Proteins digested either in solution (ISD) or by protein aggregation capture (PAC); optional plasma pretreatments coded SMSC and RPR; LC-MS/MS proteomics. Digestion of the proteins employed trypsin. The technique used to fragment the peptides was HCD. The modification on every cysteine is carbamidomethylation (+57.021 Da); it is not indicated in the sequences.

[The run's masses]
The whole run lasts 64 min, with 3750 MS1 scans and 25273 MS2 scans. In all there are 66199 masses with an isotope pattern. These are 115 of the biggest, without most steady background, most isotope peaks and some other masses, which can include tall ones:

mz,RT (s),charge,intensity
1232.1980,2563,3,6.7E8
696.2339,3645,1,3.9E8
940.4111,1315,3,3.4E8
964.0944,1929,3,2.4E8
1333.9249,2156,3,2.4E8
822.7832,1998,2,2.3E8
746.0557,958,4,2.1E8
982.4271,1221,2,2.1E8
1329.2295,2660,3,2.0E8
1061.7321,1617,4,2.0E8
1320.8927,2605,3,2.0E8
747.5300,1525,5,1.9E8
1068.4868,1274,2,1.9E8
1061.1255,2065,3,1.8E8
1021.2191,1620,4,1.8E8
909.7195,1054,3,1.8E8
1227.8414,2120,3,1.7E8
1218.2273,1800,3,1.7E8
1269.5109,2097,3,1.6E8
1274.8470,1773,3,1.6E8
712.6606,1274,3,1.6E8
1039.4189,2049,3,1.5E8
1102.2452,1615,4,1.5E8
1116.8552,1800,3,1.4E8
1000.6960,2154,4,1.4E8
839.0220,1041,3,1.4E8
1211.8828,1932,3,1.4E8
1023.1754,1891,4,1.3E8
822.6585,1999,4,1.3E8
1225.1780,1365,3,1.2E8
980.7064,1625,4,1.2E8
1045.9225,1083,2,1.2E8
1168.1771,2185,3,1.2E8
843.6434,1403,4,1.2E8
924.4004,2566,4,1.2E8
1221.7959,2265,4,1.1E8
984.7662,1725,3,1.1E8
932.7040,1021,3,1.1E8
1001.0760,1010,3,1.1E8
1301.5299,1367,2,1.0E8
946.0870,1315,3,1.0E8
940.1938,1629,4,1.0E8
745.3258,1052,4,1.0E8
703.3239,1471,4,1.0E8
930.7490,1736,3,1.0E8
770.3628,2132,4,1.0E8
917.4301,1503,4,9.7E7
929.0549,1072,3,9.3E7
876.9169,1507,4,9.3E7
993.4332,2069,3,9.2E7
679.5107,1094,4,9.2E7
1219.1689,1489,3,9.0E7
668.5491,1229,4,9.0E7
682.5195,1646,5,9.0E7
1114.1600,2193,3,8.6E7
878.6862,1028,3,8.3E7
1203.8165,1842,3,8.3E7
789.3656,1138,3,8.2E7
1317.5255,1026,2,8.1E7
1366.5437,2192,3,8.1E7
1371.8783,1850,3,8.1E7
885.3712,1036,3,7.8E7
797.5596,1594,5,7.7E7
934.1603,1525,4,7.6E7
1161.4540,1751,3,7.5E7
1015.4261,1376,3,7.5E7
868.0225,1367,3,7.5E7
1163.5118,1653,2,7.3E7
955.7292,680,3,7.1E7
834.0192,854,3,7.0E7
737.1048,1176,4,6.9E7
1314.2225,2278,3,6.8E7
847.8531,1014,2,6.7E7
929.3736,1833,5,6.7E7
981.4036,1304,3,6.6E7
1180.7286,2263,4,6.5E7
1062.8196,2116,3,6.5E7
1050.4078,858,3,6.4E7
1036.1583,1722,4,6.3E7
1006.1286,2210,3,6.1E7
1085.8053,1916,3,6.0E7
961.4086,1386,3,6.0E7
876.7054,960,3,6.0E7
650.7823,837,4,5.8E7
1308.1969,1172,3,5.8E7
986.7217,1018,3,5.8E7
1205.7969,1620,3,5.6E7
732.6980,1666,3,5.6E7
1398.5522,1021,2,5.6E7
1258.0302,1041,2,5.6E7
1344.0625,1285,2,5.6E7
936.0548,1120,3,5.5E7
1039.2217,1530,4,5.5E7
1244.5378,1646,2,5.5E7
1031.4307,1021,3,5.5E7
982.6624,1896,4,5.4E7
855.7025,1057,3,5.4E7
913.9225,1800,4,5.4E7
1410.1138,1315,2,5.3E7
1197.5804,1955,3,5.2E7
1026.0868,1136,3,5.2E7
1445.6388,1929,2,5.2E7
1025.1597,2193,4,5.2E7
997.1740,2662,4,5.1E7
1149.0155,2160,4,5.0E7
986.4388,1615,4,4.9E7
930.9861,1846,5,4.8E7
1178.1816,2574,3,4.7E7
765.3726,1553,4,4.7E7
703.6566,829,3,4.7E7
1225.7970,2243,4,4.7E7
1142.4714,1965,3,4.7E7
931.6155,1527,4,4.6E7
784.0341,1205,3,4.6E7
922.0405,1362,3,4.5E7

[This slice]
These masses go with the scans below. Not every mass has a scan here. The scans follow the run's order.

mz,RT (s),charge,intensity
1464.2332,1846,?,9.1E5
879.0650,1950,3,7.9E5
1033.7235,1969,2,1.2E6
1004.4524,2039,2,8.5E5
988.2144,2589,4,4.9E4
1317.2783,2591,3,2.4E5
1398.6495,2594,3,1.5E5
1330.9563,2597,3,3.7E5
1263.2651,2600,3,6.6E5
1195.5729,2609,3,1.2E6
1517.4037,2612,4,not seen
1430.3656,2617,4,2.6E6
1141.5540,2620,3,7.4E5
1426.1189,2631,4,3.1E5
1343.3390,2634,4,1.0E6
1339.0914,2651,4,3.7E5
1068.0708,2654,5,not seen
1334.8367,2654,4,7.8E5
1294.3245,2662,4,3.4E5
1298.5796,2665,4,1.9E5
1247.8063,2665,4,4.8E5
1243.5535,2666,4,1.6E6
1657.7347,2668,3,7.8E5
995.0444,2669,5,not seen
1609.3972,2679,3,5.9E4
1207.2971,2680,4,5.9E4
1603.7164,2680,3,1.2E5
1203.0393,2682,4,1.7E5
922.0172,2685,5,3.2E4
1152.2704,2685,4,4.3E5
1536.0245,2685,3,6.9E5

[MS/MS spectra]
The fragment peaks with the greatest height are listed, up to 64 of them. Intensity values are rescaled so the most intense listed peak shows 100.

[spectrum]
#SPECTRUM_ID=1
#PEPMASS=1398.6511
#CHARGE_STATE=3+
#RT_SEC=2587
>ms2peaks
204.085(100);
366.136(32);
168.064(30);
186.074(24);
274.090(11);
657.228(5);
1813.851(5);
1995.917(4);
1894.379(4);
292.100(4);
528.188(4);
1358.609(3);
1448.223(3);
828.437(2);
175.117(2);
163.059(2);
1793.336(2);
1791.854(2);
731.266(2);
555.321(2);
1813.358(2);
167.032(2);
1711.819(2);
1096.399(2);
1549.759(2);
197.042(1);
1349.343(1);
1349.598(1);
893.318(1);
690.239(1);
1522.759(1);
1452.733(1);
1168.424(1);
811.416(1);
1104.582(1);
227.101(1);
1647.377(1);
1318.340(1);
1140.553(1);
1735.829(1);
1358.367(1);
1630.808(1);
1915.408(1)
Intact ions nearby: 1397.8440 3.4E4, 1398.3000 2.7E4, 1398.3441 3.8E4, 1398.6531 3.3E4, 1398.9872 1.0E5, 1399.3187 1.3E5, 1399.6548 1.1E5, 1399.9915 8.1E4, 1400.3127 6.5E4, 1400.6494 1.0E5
Peptide: unknown

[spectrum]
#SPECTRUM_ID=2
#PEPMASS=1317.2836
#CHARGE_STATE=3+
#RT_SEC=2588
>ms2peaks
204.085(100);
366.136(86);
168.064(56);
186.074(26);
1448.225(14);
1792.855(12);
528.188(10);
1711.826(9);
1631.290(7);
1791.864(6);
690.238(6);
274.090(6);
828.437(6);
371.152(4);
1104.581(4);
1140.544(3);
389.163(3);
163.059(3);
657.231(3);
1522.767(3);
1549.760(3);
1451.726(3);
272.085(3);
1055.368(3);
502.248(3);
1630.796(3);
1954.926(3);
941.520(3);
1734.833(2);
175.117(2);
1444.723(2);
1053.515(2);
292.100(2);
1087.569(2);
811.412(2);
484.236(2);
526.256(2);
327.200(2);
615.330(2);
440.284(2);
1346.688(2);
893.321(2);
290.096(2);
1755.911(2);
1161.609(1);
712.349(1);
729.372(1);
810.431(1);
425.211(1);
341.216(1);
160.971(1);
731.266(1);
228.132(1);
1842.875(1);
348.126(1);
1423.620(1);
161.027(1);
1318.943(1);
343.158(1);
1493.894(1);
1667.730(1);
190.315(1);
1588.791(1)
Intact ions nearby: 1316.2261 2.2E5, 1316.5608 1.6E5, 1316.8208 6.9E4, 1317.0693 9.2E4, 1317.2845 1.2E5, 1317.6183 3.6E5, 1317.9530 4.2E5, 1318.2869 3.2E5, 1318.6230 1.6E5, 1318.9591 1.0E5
Peptide: SDSVILNVLYGPDAPTISPLNTSYR carrying about 1257 Da of N-glycan of unsettled composition
Estimated confidence: highly likely
Alternatives: -
Peaks accounted for:
- 204.085: oxonium HexNAc
- 366.136: oxonium HexHexNAc
- 168.064: oxonium HexNAc-2H2O
- 186.074: oxonium HexNAc-H2O
- 1448.225: Y1(2+)
- 1792.855: Y5(2+)
- 528.188: oxonium Hex2HexNAc
- 1711.826: Y4(2+)
- 1631.290: Y3(2+) M+1
- 828.437: b8
- 371.152: b4-H2O
- 1104.581: b10
- 389.163: b4
- 1549.760: Y2(2+)
- 272.085: b3-H2O
- 502.248: b5
- 1630.796: Y3(2+)
- 941.520: b9
- 1734.833: y16-NH3
- 175.117: y1
- 1444.723: b14
- 1087.569: b10-NH3
- 811.412: b8-NH3
- 484.236: b5-H2O
- 526.256: y4
- 327.200: int LNV
- 615.330: b6
- 440.284: int VILN
- 1346.688: Y0(2+)
- 290.096: b3
- 1755.911: b17
- 1161.609: b11
- 712.349: b7-NH3
- 729.372: b7
- 810.431: b8-H2O
- 425.211: y3
- 341.216: int ILN
- 228.132: int LN
- 1588.791: y15

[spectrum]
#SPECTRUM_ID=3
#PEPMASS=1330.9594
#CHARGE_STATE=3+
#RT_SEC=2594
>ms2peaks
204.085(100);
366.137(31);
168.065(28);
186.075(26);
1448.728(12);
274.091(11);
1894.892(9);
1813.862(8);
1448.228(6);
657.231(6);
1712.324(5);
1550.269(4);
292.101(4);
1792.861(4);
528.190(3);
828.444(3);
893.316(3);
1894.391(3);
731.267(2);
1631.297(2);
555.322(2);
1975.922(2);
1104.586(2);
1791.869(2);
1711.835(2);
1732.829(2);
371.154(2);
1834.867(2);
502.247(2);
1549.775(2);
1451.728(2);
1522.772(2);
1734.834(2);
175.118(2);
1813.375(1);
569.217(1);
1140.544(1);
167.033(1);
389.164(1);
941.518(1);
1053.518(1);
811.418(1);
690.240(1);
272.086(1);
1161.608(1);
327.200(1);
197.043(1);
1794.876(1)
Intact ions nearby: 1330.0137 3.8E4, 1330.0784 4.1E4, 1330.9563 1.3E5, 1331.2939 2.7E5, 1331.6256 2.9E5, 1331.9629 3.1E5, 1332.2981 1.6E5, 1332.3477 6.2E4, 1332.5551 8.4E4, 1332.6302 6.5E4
Peptide: SDSVILNVLYGPDAPTISPLNTSYR, glycosylated (about 1298 Da of glycan, composition uncertain)
Estimated confidence: highly likely
Alternatives: -
Peaks accounted for:
- 204.085: oxonium HexNAc
- 366.137: oxonium HexHexNAc
- 168.065: oxonium HexNAc-2H2O
- 186.075: oxonium HexNAc-H2O
- 1448.728: Y1(2+) M+1
- 1448.228: Y1(2+)
- 1550.269: Y2(2+) M+1
- 528.190: oxonium Hex2HexNAc
- 828.444: b8
- 1104.586: b10
- 371.154: b4-H2O
- 502.247: b5
- 1549.775: Y2(2+)
- 1734.834: y16-NH3
- 175.118: y1
- 389.164: b4
- 941.518: b9
- 811.418: b8-NH3
- 272.086: b3-H2O
- 1161.608: b11
- 327.200: int LNV

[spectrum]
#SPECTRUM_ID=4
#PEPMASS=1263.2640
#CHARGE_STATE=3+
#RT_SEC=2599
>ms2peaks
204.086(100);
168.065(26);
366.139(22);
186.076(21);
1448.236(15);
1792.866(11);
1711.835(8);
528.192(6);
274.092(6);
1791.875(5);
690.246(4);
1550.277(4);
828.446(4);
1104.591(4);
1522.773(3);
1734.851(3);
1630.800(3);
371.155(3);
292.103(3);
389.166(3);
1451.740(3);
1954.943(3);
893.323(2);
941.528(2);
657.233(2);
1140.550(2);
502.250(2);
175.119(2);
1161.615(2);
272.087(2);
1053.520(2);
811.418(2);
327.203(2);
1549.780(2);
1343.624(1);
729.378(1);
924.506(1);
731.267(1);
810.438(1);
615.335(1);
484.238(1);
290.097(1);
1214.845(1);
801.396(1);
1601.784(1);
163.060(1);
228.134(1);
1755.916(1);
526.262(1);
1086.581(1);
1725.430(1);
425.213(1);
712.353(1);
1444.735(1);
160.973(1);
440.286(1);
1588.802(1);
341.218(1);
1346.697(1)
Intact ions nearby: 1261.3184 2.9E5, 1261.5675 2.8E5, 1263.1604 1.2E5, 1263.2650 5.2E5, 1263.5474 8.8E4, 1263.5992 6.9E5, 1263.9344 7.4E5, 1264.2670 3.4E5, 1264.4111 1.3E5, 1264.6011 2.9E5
Peptide: SDSVILNVLYGPDAPTISPLNTSYR carrying about 1095 Da of N-glycan of unsettled composition
Estimated confidence: highly likely
Alternatives: -
Peaks accounted for:
- 204.086: oxonium HexNAc
- 168.065: oxonium HexNAc-2H2O
- 366.139: oxonium HexHexNAc
- 186.076: oxonium HexNAc-H2O
- 1448.236: Y1(2+)
- 1792.866: Y5(2+)
- 1711.835: Y4(2+)
- 528.192: oxonium Hex2HexNAc
- 1550.277: Y2(2+) M+1
- 828.446: b8
- 1104.591: b10
- 1630.800: Y3(2+)
- 371.155: b4-H2O
- 389.166: b4
- 941.528: b9
- 502.250: b5
- 175.119: y1
- 1161.615: b11
- 272.087: b3-H2O
- 811.418: b8-NH3
- 327.203: int LNV
- 1549.780: Y2(2+)
- 729.378: b7
- 924.506: b9-NH3
- 810.438: b8-H2O
- 615.335: b6
- 484.238: b5-H2O
- 290.097: b3
- 228.134: int LN
- 1755.916: b17
- 526.262: y4
- 1086.581: b10-H2O
- 425.213: y3
- 712.353: b7-NH3
- 1444.735: b14
- 440.286: int VILN
- 1588.802: y15
- 341.218: int ILN
- 1346.697: Y0(2+)

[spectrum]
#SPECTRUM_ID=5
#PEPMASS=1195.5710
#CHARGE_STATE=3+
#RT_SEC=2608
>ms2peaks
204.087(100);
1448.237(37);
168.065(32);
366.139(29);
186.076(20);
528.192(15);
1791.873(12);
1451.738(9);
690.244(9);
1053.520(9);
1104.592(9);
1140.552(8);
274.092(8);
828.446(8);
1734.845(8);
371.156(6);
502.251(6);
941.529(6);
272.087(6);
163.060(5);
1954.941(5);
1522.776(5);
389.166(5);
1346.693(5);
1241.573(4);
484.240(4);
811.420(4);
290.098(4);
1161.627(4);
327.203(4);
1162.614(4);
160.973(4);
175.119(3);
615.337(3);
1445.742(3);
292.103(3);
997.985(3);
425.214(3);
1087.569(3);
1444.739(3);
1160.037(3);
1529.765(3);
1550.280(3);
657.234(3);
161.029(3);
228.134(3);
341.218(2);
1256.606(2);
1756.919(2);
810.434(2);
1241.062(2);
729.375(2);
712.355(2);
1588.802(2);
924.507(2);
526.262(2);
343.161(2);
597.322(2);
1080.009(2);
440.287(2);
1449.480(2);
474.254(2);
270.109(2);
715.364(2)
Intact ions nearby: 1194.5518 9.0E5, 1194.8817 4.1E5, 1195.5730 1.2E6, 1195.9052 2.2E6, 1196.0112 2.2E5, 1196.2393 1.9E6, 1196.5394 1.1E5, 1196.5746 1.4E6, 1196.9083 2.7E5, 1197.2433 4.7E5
Peptide: SDSVILNVLYGPDAPTISPLNTSYR carrying about 892 Da of N-glycan of unsettled composition
Estimated confidence: highly likely
Alternatives: -
Peaks accounted for:
- 204.087: oxonium HexNAc
- 1448.237: Y1(2+)
- 168.065: oxonium HexNAc-2H2O
- 366.139: oxonium HexHexNAc
- 186.076: oxonium HexNAc-H2O
- 528.192: oxonium Hex2HexNAc
- 1104.592: b10
- 828.446: b8
- 1734.845: y16-NH3
- 371.156: b4-H2O
- 502.251: b5
- 941.529: b9
- 272.087: b3-H2O
- 389.166: b4
- 1346.693: Y0(2+)
- 484.240: b5-H2O
- 811.420: b8-NH3
- 290.098: b3
- 1161.627: b11
- 327.203: int LNV
- 175.119: y1
- 615.337: b6
- 1445.742: b14 M+1
- 425.214: y3
- 1087.569: b10-NH3
- 1444.739: b14
- 228.134: int LN
- 341.218: int ILN
- 810.434: b8-H2O
- 729.375: b7
- 712.355: b7-NH3
- 1588.802: y15
- 924.507: b9-NH3
- 526.262: y4
- 597.322: b6-H2O
- 440.287: int VILN
- 474.254: a5
- 270.109: int GPD

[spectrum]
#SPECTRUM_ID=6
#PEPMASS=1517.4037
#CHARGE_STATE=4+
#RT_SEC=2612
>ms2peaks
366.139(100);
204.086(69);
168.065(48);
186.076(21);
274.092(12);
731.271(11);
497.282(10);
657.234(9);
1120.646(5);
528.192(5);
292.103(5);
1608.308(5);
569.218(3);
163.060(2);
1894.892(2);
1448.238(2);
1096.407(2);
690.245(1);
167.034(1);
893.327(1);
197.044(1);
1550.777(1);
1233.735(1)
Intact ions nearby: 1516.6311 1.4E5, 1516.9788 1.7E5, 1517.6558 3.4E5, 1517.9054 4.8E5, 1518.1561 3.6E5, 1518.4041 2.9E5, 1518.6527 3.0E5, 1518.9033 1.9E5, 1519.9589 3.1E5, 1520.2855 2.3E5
Peptide: none found

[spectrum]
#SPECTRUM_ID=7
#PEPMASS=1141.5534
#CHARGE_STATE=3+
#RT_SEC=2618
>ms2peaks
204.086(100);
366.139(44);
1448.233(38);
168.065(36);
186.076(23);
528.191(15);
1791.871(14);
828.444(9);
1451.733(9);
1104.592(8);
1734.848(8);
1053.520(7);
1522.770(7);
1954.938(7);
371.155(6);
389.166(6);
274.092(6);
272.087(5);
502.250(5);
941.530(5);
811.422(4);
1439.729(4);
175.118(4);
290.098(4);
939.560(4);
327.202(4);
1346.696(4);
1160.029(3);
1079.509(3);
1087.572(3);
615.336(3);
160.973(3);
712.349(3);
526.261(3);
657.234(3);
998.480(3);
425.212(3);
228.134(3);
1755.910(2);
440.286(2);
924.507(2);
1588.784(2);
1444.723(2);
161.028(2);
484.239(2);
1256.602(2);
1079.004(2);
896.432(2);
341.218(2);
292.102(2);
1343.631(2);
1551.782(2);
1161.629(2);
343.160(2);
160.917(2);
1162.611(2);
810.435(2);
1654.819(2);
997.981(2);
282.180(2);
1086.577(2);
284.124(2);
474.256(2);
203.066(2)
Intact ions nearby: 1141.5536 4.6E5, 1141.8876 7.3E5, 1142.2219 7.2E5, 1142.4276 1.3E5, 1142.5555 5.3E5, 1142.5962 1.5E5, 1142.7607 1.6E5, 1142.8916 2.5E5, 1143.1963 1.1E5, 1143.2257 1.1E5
Peptide: SDSVILNVLYGPDAPTISPLNTSYR plus an N-glycan near 730 Da; its composition is open
Estimated confidence: highly likely
Alternatives: -
Peaks accounted for:
- 204.086: oxonium HexNAc
- 366.139: oxonium HexHexNAc
- 1448.233: Y1(2+)
- 168.065: oxonium HexNAc-2H2O
- 186.076: oxonium HexNAc-H2O
- 528.191: oxonium Hex2HexNAc
- 828.444: b8
- 1104.592: b10
- 371.155: b4-H2O
- 389.166: b4
- 272.087: b3-H2O
- 502.250: b5
- 941.530: b9
- 811.422: b8-NH3
- 175.118: y1
- 290.098: b3
- 327.202: int LNV
- 1346.696: Y0(2+)
- 1087.572: b10-NH3
- 615.336: b6
- 712.349: b7-NH3
- 526.261: y4
- 425.212: y3
- 228.134: int LN
- 1755.910: b17
- 440.286: int VILN
- 924.507: b9-NH3
- 1588.784: y15
- 1444.723: b14
- 484.239: b5-H2O
- 341.218: int ILN
- 810.435: b8-H2O
- 1086.577: b10-H2O
- 284.124: int PDA
- 474.256: a5
- 203.066: b2

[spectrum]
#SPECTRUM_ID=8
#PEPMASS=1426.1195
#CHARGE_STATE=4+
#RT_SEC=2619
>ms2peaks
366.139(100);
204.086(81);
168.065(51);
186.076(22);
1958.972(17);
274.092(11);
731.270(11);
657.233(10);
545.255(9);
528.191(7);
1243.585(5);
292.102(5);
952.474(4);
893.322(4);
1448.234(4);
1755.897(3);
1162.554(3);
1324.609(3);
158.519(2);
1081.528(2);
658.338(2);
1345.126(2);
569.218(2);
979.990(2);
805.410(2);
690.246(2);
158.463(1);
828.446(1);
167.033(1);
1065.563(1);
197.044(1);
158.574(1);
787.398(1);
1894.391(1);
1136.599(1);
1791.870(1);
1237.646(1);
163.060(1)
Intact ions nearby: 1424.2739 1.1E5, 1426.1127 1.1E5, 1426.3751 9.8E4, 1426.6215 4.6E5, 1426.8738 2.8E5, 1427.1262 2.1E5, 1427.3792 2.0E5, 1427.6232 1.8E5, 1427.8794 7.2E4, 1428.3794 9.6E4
Peptide: none found

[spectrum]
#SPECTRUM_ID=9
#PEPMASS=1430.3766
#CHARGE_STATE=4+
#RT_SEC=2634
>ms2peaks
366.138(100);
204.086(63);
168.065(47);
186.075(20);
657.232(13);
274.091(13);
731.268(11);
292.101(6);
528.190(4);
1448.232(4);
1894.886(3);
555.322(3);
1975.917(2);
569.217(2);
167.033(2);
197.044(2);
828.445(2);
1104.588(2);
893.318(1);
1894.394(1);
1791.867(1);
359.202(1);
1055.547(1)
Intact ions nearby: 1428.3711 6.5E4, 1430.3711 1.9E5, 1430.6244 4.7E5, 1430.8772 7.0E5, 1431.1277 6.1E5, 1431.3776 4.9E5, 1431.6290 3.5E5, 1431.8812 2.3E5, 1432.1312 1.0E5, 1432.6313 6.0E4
Peptide: unassigned

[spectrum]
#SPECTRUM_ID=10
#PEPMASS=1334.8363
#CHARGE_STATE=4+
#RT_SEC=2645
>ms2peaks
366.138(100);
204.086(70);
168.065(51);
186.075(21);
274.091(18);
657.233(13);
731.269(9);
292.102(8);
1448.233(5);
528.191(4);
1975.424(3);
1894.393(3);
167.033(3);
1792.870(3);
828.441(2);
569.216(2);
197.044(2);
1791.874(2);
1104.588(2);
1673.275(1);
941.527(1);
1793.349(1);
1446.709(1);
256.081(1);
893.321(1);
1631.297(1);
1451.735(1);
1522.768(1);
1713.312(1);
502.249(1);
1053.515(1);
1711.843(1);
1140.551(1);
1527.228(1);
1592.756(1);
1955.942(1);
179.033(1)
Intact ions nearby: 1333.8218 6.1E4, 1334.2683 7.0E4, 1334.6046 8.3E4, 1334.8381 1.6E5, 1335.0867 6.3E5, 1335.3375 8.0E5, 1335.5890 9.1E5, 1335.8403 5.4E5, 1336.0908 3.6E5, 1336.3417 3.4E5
Peptide: none found

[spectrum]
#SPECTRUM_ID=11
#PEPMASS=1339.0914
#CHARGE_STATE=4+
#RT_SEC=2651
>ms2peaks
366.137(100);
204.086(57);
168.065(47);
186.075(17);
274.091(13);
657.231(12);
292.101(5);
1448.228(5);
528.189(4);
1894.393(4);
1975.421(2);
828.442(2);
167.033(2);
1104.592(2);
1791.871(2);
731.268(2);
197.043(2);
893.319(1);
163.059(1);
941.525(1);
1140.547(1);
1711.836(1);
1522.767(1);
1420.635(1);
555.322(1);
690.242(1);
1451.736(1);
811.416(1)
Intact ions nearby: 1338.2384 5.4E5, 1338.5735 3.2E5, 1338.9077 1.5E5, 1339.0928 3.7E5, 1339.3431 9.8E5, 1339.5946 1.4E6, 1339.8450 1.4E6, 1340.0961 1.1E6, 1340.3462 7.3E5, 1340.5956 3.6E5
Peptide: unidentified

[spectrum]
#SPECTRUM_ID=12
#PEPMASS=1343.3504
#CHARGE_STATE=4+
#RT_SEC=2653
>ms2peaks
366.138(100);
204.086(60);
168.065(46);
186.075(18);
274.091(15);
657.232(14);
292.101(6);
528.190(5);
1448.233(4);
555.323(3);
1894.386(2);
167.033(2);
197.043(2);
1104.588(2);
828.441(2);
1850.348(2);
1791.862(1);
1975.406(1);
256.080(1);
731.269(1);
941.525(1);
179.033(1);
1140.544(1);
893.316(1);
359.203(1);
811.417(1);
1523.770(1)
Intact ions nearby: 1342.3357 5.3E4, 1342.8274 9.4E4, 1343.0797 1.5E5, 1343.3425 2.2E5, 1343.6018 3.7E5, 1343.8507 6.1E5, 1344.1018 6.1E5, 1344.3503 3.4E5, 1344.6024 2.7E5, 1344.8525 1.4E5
Peptide: unknown

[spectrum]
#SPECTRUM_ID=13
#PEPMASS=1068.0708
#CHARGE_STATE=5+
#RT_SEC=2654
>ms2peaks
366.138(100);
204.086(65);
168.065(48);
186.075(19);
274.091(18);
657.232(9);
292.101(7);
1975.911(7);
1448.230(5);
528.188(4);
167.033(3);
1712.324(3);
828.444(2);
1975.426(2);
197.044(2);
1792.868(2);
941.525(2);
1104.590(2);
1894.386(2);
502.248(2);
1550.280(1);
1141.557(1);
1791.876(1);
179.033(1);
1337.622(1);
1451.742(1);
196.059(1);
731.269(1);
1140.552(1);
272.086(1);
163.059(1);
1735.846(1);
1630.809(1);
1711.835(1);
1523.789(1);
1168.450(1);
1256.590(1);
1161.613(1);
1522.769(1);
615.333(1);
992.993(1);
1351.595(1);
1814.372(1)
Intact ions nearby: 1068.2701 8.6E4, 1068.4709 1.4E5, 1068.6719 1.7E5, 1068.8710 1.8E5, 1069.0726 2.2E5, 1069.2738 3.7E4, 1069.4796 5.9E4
Peptide: SDSVILNVLYGPDAPTISPLN(HexNAc6Hex7NeuAc1)TSYR
Estimated confidence: highly likely
Alternatives: -
Peaks accounted for:
- 366.138: oxonium HexHexNAc
- 204.086: oxonium HexNAc
- 168.065: oxonium HexNAc-2H2O
- 186.075: oxonium HexNAc-H2O
- 274.091: oxonium NeuAc-H2O
- 657.232: oxonium HexHexNAcNeuAc
- 292.101: oxonium NeuAc
- 1448.230: Y1(2+)
- 528.188: oxonium Hex2HexNAc
- 1712.324: Y4(2+) M+1
- 828.444: b8
- 941.525: b9
- 1104.590: b10
- 502.248: b5
- 1141.557: Y4(3+)
- 272.086: b3-H2O
- 1630.809: Y3(2+)
- 1711.835: Y4(2+)
- 1161.613: b11
- 615.333: b6

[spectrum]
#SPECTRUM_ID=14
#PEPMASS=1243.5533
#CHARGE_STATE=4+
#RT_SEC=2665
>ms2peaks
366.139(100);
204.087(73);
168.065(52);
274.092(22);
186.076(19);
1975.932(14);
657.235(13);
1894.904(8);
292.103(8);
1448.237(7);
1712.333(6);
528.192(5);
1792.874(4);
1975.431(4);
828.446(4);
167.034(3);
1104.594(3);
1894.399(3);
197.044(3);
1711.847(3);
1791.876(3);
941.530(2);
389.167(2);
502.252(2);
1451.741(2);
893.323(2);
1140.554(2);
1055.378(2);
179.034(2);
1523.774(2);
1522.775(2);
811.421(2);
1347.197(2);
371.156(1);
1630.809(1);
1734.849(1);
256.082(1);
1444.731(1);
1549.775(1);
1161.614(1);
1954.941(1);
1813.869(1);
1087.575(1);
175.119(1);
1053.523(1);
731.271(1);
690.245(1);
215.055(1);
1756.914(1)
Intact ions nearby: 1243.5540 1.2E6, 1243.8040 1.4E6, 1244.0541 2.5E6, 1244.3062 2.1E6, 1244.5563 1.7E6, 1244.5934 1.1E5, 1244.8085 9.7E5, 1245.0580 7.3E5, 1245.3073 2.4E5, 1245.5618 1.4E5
Peptide: SDSVILNVLYGPDAPTISPLN(HexNAc5Hex6NeuAc1)TSYR
Estimated confidence: highly likely
Alternatives: -
Peaks accounted for:
- 366.139: oxonium HexHexNAc
- 204.087: oxonium HexNAc
- 168.065: oxonium HexNAc-2H2O
- 274.092: oxonium NeuAc-H2O
- 186.076: oxonium HexNAc-H2O
- 657.235: oxonium HexHexNAcNeuAc
- 292.103: oxonium NeuAc
- 1448.237: Y1(2+)
- 528.192: oxonium Hex2HexNAc
- 828.446: b8
- 1104.594: b10
- 941.530: b9
- 389.167: b4
- 502.252: b5
- 1523.774: b15-H2O
- 811.421: b8-NH3
- 371.156: b4-H2O
- 1630.809: Y3(2+)
- 1444.731: b14
- 1549.775: Y2(2+)
- 1161.614: b11
- 1087.575: b10-NH3
- 175.119: y1

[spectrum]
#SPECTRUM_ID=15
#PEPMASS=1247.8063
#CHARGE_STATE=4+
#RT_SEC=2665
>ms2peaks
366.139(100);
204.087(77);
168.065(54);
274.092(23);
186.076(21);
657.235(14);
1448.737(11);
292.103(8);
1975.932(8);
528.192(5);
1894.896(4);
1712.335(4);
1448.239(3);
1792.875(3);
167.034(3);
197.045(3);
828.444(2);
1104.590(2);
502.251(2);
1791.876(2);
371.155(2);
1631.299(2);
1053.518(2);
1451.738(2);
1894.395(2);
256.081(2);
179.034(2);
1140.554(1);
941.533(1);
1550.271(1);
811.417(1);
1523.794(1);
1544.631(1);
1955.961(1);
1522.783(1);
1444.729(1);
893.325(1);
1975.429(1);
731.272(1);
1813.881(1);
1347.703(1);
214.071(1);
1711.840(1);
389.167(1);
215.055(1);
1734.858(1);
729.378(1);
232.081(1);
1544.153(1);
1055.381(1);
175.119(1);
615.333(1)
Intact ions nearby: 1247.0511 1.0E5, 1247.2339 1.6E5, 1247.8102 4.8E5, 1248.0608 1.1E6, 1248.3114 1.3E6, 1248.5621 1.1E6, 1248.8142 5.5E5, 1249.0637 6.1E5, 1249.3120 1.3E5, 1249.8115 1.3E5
Peptide: SDSVILNVLYGPDAPTISPLNTSYR carrying about 2296 Da of N-glycan of unsettled composition
Estimated confidence: highly likely
Alternatives: -
Peaks accounted for:
- 366.139: oxonium HexHexNAc
- 204.087: oxonium HexNAc
- 168.065: oxonium HexNAc-2H2O
- 186.076: oxonium HexNAc-H2O
- 1448.737: Y1(2+) M+1
- 528.192: oxonium Hex2HexNAc
- 1712.335: Y4(2+) M+1
- 1448.239: Y1(2+)
- 1792.875: Y5(2+)
- 828.444: b8
- 1104.590: b10
- 502.251: b5
- 371.155: b4-H2O
- 941.533: b9
- 811.417: b8-NH3
- 1523.794: b15-H2O
- 1444.729: b14
- 1711.840: Y4(2+)
- 389.167: b4
- 1734.858: y16-NH3
- 729.378: b7
- 175.119: y1
- 615.333: b6

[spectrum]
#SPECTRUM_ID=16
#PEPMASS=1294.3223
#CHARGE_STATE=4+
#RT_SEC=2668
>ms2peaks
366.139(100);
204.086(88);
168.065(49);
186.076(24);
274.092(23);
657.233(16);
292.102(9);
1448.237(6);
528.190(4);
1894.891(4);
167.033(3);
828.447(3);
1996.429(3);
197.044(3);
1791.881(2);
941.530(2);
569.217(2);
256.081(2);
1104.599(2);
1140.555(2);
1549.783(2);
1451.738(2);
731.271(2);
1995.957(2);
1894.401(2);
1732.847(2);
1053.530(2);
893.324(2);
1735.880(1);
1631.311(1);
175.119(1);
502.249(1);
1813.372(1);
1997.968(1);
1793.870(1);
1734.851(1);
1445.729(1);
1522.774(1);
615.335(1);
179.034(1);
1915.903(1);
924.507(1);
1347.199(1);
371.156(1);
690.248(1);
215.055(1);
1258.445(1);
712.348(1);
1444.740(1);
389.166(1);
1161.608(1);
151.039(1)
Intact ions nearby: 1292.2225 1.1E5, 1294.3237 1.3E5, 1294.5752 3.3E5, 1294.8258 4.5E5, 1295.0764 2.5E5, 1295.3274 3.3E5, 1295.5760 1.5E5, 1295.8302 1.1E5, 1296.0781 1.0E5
Peptide: SDSVILNVLYGPDAPTISPLN(HexNAc6Hex6NeuAc1)TSYR
Estimated confidence: highly likely
Alternatives: -
Peaks accounted for:
- 366.139: oxonium HexHexNAc
- 204.086: oxonium HexNAc
- 168.065: oxonium HexNAc-2H2O
- 186.076: oxonium HexNAc-H2O
- 274.092: oxonium NeuAc-H2O
- 657.233: oxonium HexHexNAcNeuAc
- 292.102: oxonium NeuAc
- 1448.237: Y1(2+)
- 528.190: oxonium Hex2HexNAc
- 828.447: b8
- 941.530: b9
- 1104.599: b10
- 1549.783: Y2(2+)
- 175.119: y1
- 502.249: b5
- 1734.851: y16-NH3
- 615.335: b6
- 924.507: b9-NH3
- 371.156: b4-H2O
- 712.348: b7-NH3
- 1444.740: b14
- 389.166: b4
- 1161.608: b11

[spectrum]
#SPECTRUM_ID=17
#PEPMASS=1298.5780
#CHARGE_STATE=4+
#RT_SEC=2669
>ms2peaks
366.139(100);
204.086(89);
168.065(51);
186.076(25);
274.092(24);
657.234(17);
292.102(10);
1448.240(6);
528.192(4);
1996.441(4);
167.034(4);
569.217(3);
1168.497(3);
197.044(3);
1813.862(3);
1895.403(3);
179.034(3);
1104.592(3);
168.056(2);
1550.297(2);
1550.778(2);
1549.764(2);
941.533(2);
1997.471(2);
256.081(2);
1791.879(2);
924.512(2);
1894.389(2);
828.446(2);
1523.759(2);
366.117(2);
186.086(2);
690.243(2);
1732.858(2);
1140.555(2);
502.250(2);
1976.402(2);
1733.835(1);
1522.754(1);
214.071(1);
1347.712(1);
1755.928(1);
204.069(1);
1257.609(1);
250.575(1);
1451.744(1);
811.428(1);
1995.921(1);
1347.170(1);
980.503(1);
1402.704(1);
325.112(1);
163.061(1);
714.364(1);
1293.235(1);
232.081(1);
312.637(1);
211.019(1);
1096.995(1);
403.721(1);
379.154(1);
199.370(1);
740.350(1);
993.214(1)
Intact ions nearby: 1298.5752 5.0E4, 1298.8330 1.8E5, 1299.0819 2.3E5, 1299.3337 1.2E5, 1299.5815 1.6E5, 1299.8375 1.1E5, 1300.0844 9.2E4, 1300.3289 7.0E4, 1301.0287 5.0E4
Peptide: SDSVILNVLYGPDAPTISPLNTSYR plus an N-glycan near 2499 Da; its composition is open
Estimated confidence: highly likely
Alternatives: -
Peaks accounted for:
- 366.139: oxonium HexHexNAc
- 204.086: oxonium HexNAc
- 168.065: oxonium HexNAc-2H2O
- 186.076: oxonium HexNAc-H2O
- 1448.240: Y1(2+)
- 528.192: oxonium Hex2HexNAc
- 1104.592: b10
- 1549.764: Y2(2+)
- 941.533: b9
- 924.512: b9-NH3
- 828.446: b8
- 1523.759: b15-H2O
- 502.250: b5
- 1733.835: y16-H2O
- 1755.928: b17
- 811.428: b8-NH3

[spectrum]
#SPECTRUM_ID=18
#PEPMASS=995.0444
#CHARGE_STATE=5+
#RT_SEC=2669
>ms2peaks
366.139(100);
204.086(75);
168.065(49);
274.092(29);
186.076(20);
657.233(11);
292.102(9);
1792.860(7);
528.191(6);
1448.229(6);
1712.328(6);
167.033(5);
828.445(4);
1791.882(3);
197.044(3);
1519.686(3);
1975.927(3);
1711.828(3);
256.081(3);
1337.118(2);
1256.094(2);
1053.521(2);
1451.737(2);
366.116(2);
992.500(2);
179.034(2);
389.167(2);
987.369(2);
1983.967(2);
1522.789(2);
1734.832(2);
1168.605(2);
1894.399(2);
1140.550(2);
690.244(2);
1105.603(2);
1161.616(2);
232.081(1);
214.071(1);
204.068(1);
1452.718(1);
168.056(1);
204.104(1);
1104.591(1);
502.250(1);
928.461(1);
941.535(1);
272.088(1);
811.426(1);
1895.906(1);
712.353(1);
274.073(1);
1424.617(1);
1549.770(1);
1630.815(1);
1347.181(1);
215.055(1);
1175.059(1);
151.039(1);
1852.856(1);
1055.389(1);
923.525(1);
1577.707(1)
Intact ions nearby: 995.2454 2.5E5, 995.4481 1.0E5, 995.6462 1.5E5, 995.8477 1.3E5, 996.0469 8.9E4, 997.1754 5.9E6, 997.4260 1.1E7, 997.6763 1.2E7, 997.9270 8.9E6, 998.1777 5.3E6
Peptide: SDSVILNVLYGPDAPTISPLN(HexNAc5Hex6NeuAc1)TSYR
Estimated confidence: highly likely
Alternatives: -
Peaks accounted for:
- 366.139: oxonium HexHexNAc
- 204.086: oxonium HexNAc
- 168.065: oxonium HexNAc-2H2O
- 274.092: oxonium NeuAc-H2O
- 186.076: oxonium HexNAc-H2O
- 657.233: oxonium HexHexNAcNeuAc
- 292.102: oxonium NeuAc
- 1792.860: Y5(2+)
- 528.191: oxonium Hex2HexNAc
- 1448.229: Y1(2+)
- 1712.328: Y4(2+) M+1
- 828.445: b8
- 1711.828: Y4(2+)
- 389.167: b4
- 1734.832: y16-NH3
- 1105.603: b10 M+1
- 1161.616: b11
- 204.104: y3-H2O(2+)
- 1104.591: b10
- 502.250: b5
- 941.535: b9
- 272.088: b3-H2O
- 811.426: b8-NH3
- 712.353: b7-NH3
- 1549.770: Y2(2+)
- 923.525: b9-H2O

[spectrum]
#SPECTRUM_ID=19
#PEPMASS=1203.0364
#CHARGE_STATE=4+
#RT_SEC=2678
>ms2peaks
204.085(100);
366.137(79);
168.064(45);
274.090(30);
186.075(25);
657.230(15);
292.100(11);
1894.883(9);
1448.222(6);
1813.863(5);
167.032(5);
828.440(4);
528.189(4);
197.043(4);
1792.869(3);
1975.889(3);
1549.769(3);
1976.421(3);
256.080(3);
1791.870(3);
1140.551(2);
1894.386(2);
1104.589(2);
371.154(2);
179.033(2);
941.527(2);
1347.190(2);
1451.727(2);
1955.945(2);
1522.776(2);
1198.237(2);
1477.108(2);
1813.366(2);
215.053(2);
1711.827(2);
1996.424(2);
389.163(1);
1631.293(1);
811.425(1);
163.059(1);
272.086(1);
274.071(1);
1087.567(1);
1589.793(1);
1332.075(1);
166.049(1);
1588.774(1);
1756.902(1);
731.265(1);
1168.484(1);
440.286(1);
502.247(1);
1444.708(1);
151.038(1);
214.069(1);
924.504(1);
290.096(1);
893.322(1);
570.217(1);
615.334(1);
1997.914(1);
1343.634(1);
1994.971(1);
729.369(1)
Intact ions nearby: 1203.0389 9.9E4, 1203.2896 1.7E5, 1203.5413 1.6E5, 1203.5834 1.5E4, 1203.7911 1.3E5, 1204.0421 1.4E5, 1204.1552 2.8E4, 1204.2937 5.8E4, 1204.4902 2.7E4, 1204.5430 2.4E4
Peptide: SDSVILNVLYGPDAPTISPLN(HexNAc5Hex5NeuAc1)TSYR
Estimated confidence: highly likely
Alternatives: -
Peaks accounted for:
- 204.085: oxonium HexNAc
- 366.137: oxonium HexHexNAc
- 168.064: oxonium HexNAc-2H2O
- 274.090: oxonium NeuAc-H2O
- 186.075: oxonium HexNAc-H2O
- 657.230: oxonium HexHexNAcNeuAc
- 292.100: oxonium NeuAc
- 1448.222: Y1(2+)
- 828.440: b8
- 528.189: oxonium Hex2HexNAc
- 1792.869: Y5(2+)
- 1549.769: Y2(2+)
- 1104.589: b10
- 371.154: b4-H2O
- 941.527: b9
- 1711.827: Y4(2+)
- 389.163: b4
- 811.425: b8-NH3
- 272.086: b3-H2O
- 1087.567: b10-NH3
- 1588.774: y15
- 440.286: int VILN
- 502.247: b5
- 1444.708: b14
- 924.504: b9-NH3
- 290.096: b3
- 615.334: b6
- 729.369: b7

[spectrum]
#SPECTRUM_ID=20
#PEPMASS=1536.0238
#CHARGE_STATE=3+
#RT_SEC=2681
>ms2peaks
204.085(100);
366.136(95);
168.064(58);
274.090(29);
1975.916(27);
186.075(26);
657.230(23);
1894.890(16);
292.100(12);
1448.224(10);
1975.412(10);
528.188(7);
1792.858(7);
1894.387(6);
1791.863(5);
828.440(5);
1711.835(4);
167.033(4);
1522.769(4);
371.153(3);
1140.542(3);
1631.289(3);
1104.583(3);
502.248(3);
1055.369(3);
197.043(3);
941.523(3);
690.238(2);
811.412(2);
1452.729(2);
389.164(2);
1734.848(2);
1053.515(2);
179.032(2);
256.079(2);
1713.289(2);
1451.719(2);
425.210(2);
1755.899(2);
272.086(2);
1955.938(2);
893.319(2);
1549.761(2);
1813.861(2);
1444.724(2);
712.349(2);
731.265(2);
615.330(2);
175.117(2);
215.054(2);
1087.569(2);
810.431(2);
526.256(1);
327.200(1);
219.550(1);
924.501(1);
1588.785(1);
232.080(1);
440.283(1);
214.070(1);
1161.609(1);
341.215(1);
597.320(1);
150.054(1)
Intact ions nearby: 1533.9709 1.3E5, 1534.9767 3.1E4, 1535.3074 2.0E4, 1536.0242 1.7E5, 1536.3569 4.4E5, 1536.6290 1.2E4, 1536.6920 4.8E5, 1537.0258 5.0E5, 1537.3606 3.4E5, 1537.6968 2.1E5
Peptide: SDSVILNVLYGPDAPTISPLN(HexNAc4Hex5NeuAc1)TSYR
Estimated confidence: highly likely
Alternatives: -
Peaks accounted for:
- 204.085: oxonium HexNAc
- 366.136: oxonium HexHexNAc
- 168.064: oxonium HexNAc-2H2O
- 274.090: oxonium NeuAc-H2O
- 186.075: oxonium HexNAc-H2O
- 657.230: oxonium HexHexNAcNeuAc
- 292.100: oxonium NeuAc
- 1448.224: Y1(2+)
- 528.188: oxonium Hex2HexNAc
- 1792.858: Y5(2+)
- 828.440: b8
- 371.153: b4-H2O
- 1104.583: b10
- 502.248: b5
- 941.523: b9
- 811.412: b8-NH3
- 389.164: b4
- 425.210: y3
- 1755.899: b17
- 272.086: b3-H2O
- 1549.761: Y2(2+)
- 1444.724: b14
- 712.349: b7-NH3
- 615.330: b6
- 175.117: y1
- 1087.569: b10-NH3
- 810.431: b8-H2O
- 526.256: y4
- 327.200: int LNV
- 924.501: b9-NH3
- 1588.785: y15
- 440.283: int VILN
- 1161.609: b11
- 341.215: int ILN
- 597.320: b6-H2O

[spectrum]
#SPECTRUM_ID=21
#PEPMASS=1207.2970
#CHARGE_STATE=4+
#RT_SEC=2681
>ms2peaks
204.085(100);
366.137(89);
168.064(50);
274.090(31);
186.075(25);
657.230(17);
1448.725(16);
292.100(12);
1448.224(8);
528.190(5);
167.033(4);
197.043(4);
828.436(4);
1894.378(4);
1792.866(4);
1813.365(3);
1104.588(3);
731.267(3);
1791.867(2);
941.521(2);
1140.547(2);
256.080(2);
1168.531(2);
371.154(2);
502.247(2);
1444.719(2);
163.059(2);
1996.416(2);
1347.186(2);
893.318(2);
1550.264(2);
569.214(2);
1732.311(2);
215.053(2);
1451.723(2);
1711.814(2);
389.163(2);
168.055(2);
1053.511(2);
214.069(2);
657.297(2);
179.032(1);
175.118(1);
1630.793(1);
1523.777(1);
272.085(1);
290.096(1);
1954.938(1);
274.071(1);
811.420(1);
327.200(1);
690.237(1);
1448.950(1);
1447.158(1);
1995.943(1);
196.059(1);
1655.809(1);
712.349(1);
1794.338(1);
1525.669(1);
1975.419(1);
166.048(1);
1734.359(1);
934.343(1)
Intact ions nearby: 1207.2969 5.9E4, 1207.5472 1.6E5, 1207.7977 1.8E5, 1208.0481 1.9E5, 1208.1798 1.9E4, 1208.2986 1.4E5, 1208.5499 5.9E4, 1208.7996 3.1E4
Peptide: SDSVILNVLYGPDAPTISPLNTSYR, glycosylated (about 2134 Da of glycan, composition uncertain)
Estimated confidence: highly likely
Alternatives: -
Peaks accounted for:
- 204.085: oxonium HexNAc
- 366.137: oxonium HexHexNAc
- 168.064: oxonium HexNAc-2H2O
- 186.075: oxonium HexNAc-H2O
- 1448.725: Y1(2+) M+1
- 1448.224: Y1(2+)
- 528.190: oxonium Hex2HexNAc
- 828.436: b8
- 1104.588: b10
- 941.521: b9
- 371.154: b4-H2O
- 502.247: b5
- 1444.719: b14
- 1711.814: Y4(2+)
- 389.163: b4
- 175.118: y1
- 1630.793: Y3(2+)
- 272.085: b3-H2O
- 290.096: b3
- 811.420: b8-NH3
- 327.200: int LNV
- 712.349: b7-NH3

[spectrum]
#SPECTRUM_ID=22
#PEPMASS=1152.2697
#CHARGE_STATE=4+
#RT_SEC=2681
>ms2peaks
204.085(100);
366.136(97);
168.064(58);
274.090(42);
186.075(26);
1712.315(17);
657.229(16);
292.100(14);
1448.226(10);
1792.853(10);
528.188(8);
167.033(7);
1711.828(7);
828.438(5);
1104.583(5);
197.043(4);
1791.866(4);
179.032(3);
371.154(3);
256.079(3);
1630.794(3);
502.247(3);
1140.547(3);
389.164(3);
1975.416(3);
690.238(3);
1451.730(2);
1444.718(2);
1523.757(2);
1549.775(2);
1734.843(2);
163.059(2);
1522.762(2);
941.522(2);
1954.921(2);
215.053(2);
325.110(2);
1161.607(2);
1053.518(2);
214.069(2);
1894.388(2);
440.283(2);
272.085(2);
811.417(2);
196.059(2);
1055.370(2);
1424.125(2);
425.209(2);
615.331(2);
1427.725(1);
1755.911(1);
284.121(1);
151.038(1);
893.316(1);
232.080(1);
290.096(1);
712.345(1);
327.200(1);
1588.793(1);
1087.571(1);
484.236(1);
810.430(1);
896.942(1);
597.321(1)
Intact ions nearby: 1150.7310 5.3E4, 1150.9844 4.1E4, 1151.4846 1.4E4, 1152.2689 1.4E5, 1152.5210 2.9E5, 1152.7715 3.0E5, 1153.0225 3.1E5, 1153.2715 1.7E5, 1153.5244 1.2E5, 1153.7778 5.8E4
Peptide: SDSVILNVLYGPDAPTISPLN(HexNAc4Hex5NeuAc1)TSYR
Estimated confidence: highly likely
Alternatives: -
Peaks accounted for:
- 204.085: oxonium HexNAc
- 366.136: oxonium HexHexNAc
- 168.064: oxonium HexNAc-2H2O
- 274.090: oxonium NeuAc-H2O
- 186.075: oxonium HexNAc-H2O
- 1712.315: Y4(2+) M+1
- 657.229: oxonium HexHexNAcNeuAc
- 292.100: oxonium NeuAc
- 1448.226: Y1(2+)
- 1792.853: Y5(2+)
- 528.188: oxonium Hex2HexNAc
- 1711.828: Y4(2+)
- 828.438: b8
- 1104.583: b10
- 371.154: b4-H2O
- 1630.794: Y3(2+)
- 502.247: b5
- 389.164: b4
- 1444.718: b14
- 1523.757: b15-H2O
- 1549.775: Y2(2+)
- 941.522: b9
- 1161.607: b11
- 440.283: int VILN
- 272.085: b3-H2O
- 811.417: b8-NH3
- 425.209: y3
- 615.331: b6
- 1755.911: b17
- 284.121: int PDA
- 290.096: b3
- 712.345: b7-NH3
- 327.200: int LNV
- 1588.793: y15
- 484.236: b5-H2O
- 810.430: b8-H2O
- 597.321: b6-H2O

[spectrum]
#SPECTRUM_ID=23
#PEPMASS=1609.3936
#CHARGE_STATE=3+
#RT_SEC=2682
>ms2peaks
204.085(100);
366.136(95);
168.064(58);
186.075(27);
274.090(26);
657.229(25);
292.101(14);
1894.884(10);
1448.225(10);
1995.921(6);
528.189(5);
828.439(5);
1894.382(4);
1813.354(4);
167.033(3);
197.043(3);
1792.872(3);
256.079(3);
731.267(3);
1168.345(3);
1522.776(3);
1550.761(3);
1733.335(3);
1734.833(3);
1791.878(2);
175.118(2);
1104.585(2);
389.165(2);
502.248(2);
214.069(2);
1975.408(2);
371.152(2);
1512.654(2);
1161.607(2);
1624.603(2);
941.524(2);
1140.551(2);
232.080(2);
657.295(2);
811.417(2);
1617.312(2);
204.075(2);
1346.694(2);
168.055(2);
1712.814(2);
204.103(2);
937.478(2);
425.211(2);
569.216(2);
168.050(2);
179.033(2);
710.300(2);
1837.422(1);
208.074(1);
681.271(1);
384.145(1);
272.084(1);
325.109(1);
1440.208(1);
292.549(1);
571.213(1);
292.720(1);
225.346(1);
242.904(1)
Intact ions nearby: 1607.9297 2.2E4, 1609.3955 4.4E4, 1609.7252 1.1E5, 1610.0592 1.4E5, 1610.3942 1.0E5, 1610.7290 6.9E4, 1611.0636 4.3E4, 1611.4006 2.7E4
Peptide: SDSVILNVLYGPDAPTISPLNTSYR carrying about 2134 Da of N-glycan of unsettled composition
Estimated confidence: highly likely
Alternatives: -
Peaks accounted for:
- 204.085: oxonium HexNAc
- 366.136: oxonium HexHexNAc
- 168.064: oxonium HexNAc-2H2O
- 186.075: oxonium HexNAc-H2O
- 1448.225: Y1(2+)
- 528.189: oxonium Hex2HexNAc
- 828.439: b8
- 1734.833: y16-NH3
- 175.118: y1
- 1104.585: b10
- 389.165: b4
- 502.248: b5
- 371.152: b4-H2O
- 1161.607: b11
- 941.524: b9
- 811.417: b8-NH3
- 1346.694: Y0(2+)
- 204.103: y3-H2O(2+)
- 425.211: y3
- 272.084: b3-H2O

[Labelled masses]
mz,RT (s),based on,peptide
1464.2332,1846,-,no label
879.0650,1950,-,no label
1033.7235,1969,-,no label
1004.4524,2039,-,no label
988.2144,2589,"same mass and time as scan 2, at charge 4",SDSVILNVLYGPDAPTISPLNTSYR carrying about 1257 Da of N-glycan of unsettled composition
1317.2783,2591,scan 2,SDSVILNVLYGPDAPTISPLNTSYR carrying about 1257 Da of N-glycan of unsettled composition
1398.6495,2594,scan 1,no label
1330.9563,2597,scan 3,"SDSVILNVLYGPDAPTISPLNTSYR with an N-glycan of about 1298 Da, composition not settled"
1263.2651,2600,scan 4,"SDSVILNVLYGPDAPTISPLNTSYR with an N-glycan of about 1095 Da, composition not settled"
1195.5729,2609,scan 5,SDSVILNVLYGPDAPTISPLNTSYR plus an N-glycan near 892 Da; its composition is open
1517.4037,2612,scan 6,no label
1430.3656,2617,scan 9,no label
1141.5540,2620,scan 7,"SDSVILNVLYGPDAPTISPLNTSYR with an N-glycan of about 730 Da, composition not settled"
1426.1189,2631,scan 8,no label
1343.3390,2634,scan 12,no label
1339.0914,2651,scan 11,no label
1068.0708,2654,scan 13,SDSVILNVLYGPDAPTISPLN(HexNAc6Hex7NeuAc1)TSYR
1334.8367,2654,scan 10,no label
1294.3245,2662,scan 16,SDSVILNVLYGPDAPTISPLN(HexNAc6Hex6NeuAc1)TSYR
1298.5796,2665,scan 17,SDSVILNVLYGPDAPTISPLNTSYR plus an N-glycan near 2499 Da; its composition is open
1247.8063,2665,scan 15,SDSVILNVLYGPDAPTISPLNTSYR carrying about 2296 Da of N-glycan of unsettled composition
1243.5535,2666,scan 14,SDSVILNVLYGPDAPTISPLN(HexNAc5Hex6NeuAc1)TSYR
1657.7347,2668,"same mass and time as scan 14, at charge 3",SDSVILNVLYGPDAPTISPLN(HexNAc5Hex6NeuAc1)TSYR
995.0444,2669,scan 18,SDSVILNVLYGPDAPTISPLN(HexNAc5Hex6NeuAc1)TSYR
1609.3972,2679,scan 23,SDSVILNVLYGPDAPTISPLNTSYR plus an N-glycan near 2134 Da; its composition is open
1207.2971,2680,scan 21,"SDSVILNVLYGPDAPTISPLNTSYR with an N-glycan of about 2134 Da, composition not settled"
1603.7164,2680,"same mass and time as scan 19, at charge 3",SDSVILNVLYGPDAPTISPLN(HexNAc5Hex5NeuAc1)TSYR
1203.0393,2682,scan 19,SDSVILNVLYGPDAPTISPLN(HexNAc5Hex5NeuAc1)TSYR
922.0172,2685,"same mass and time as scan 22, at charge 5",SDSVILNVLYGPDAPTISPLN(HexNAc4Hex5NeuAc1)TSYR
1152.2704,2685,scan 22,SDSVILNVLYGPDAPTISPLN(HexNAc4Hex5NeuAc1)TSYR
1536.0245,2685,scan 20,SDSVILNVLYGPDAPTISPLN(HexNAc4Hex5NeuAc1)TSYR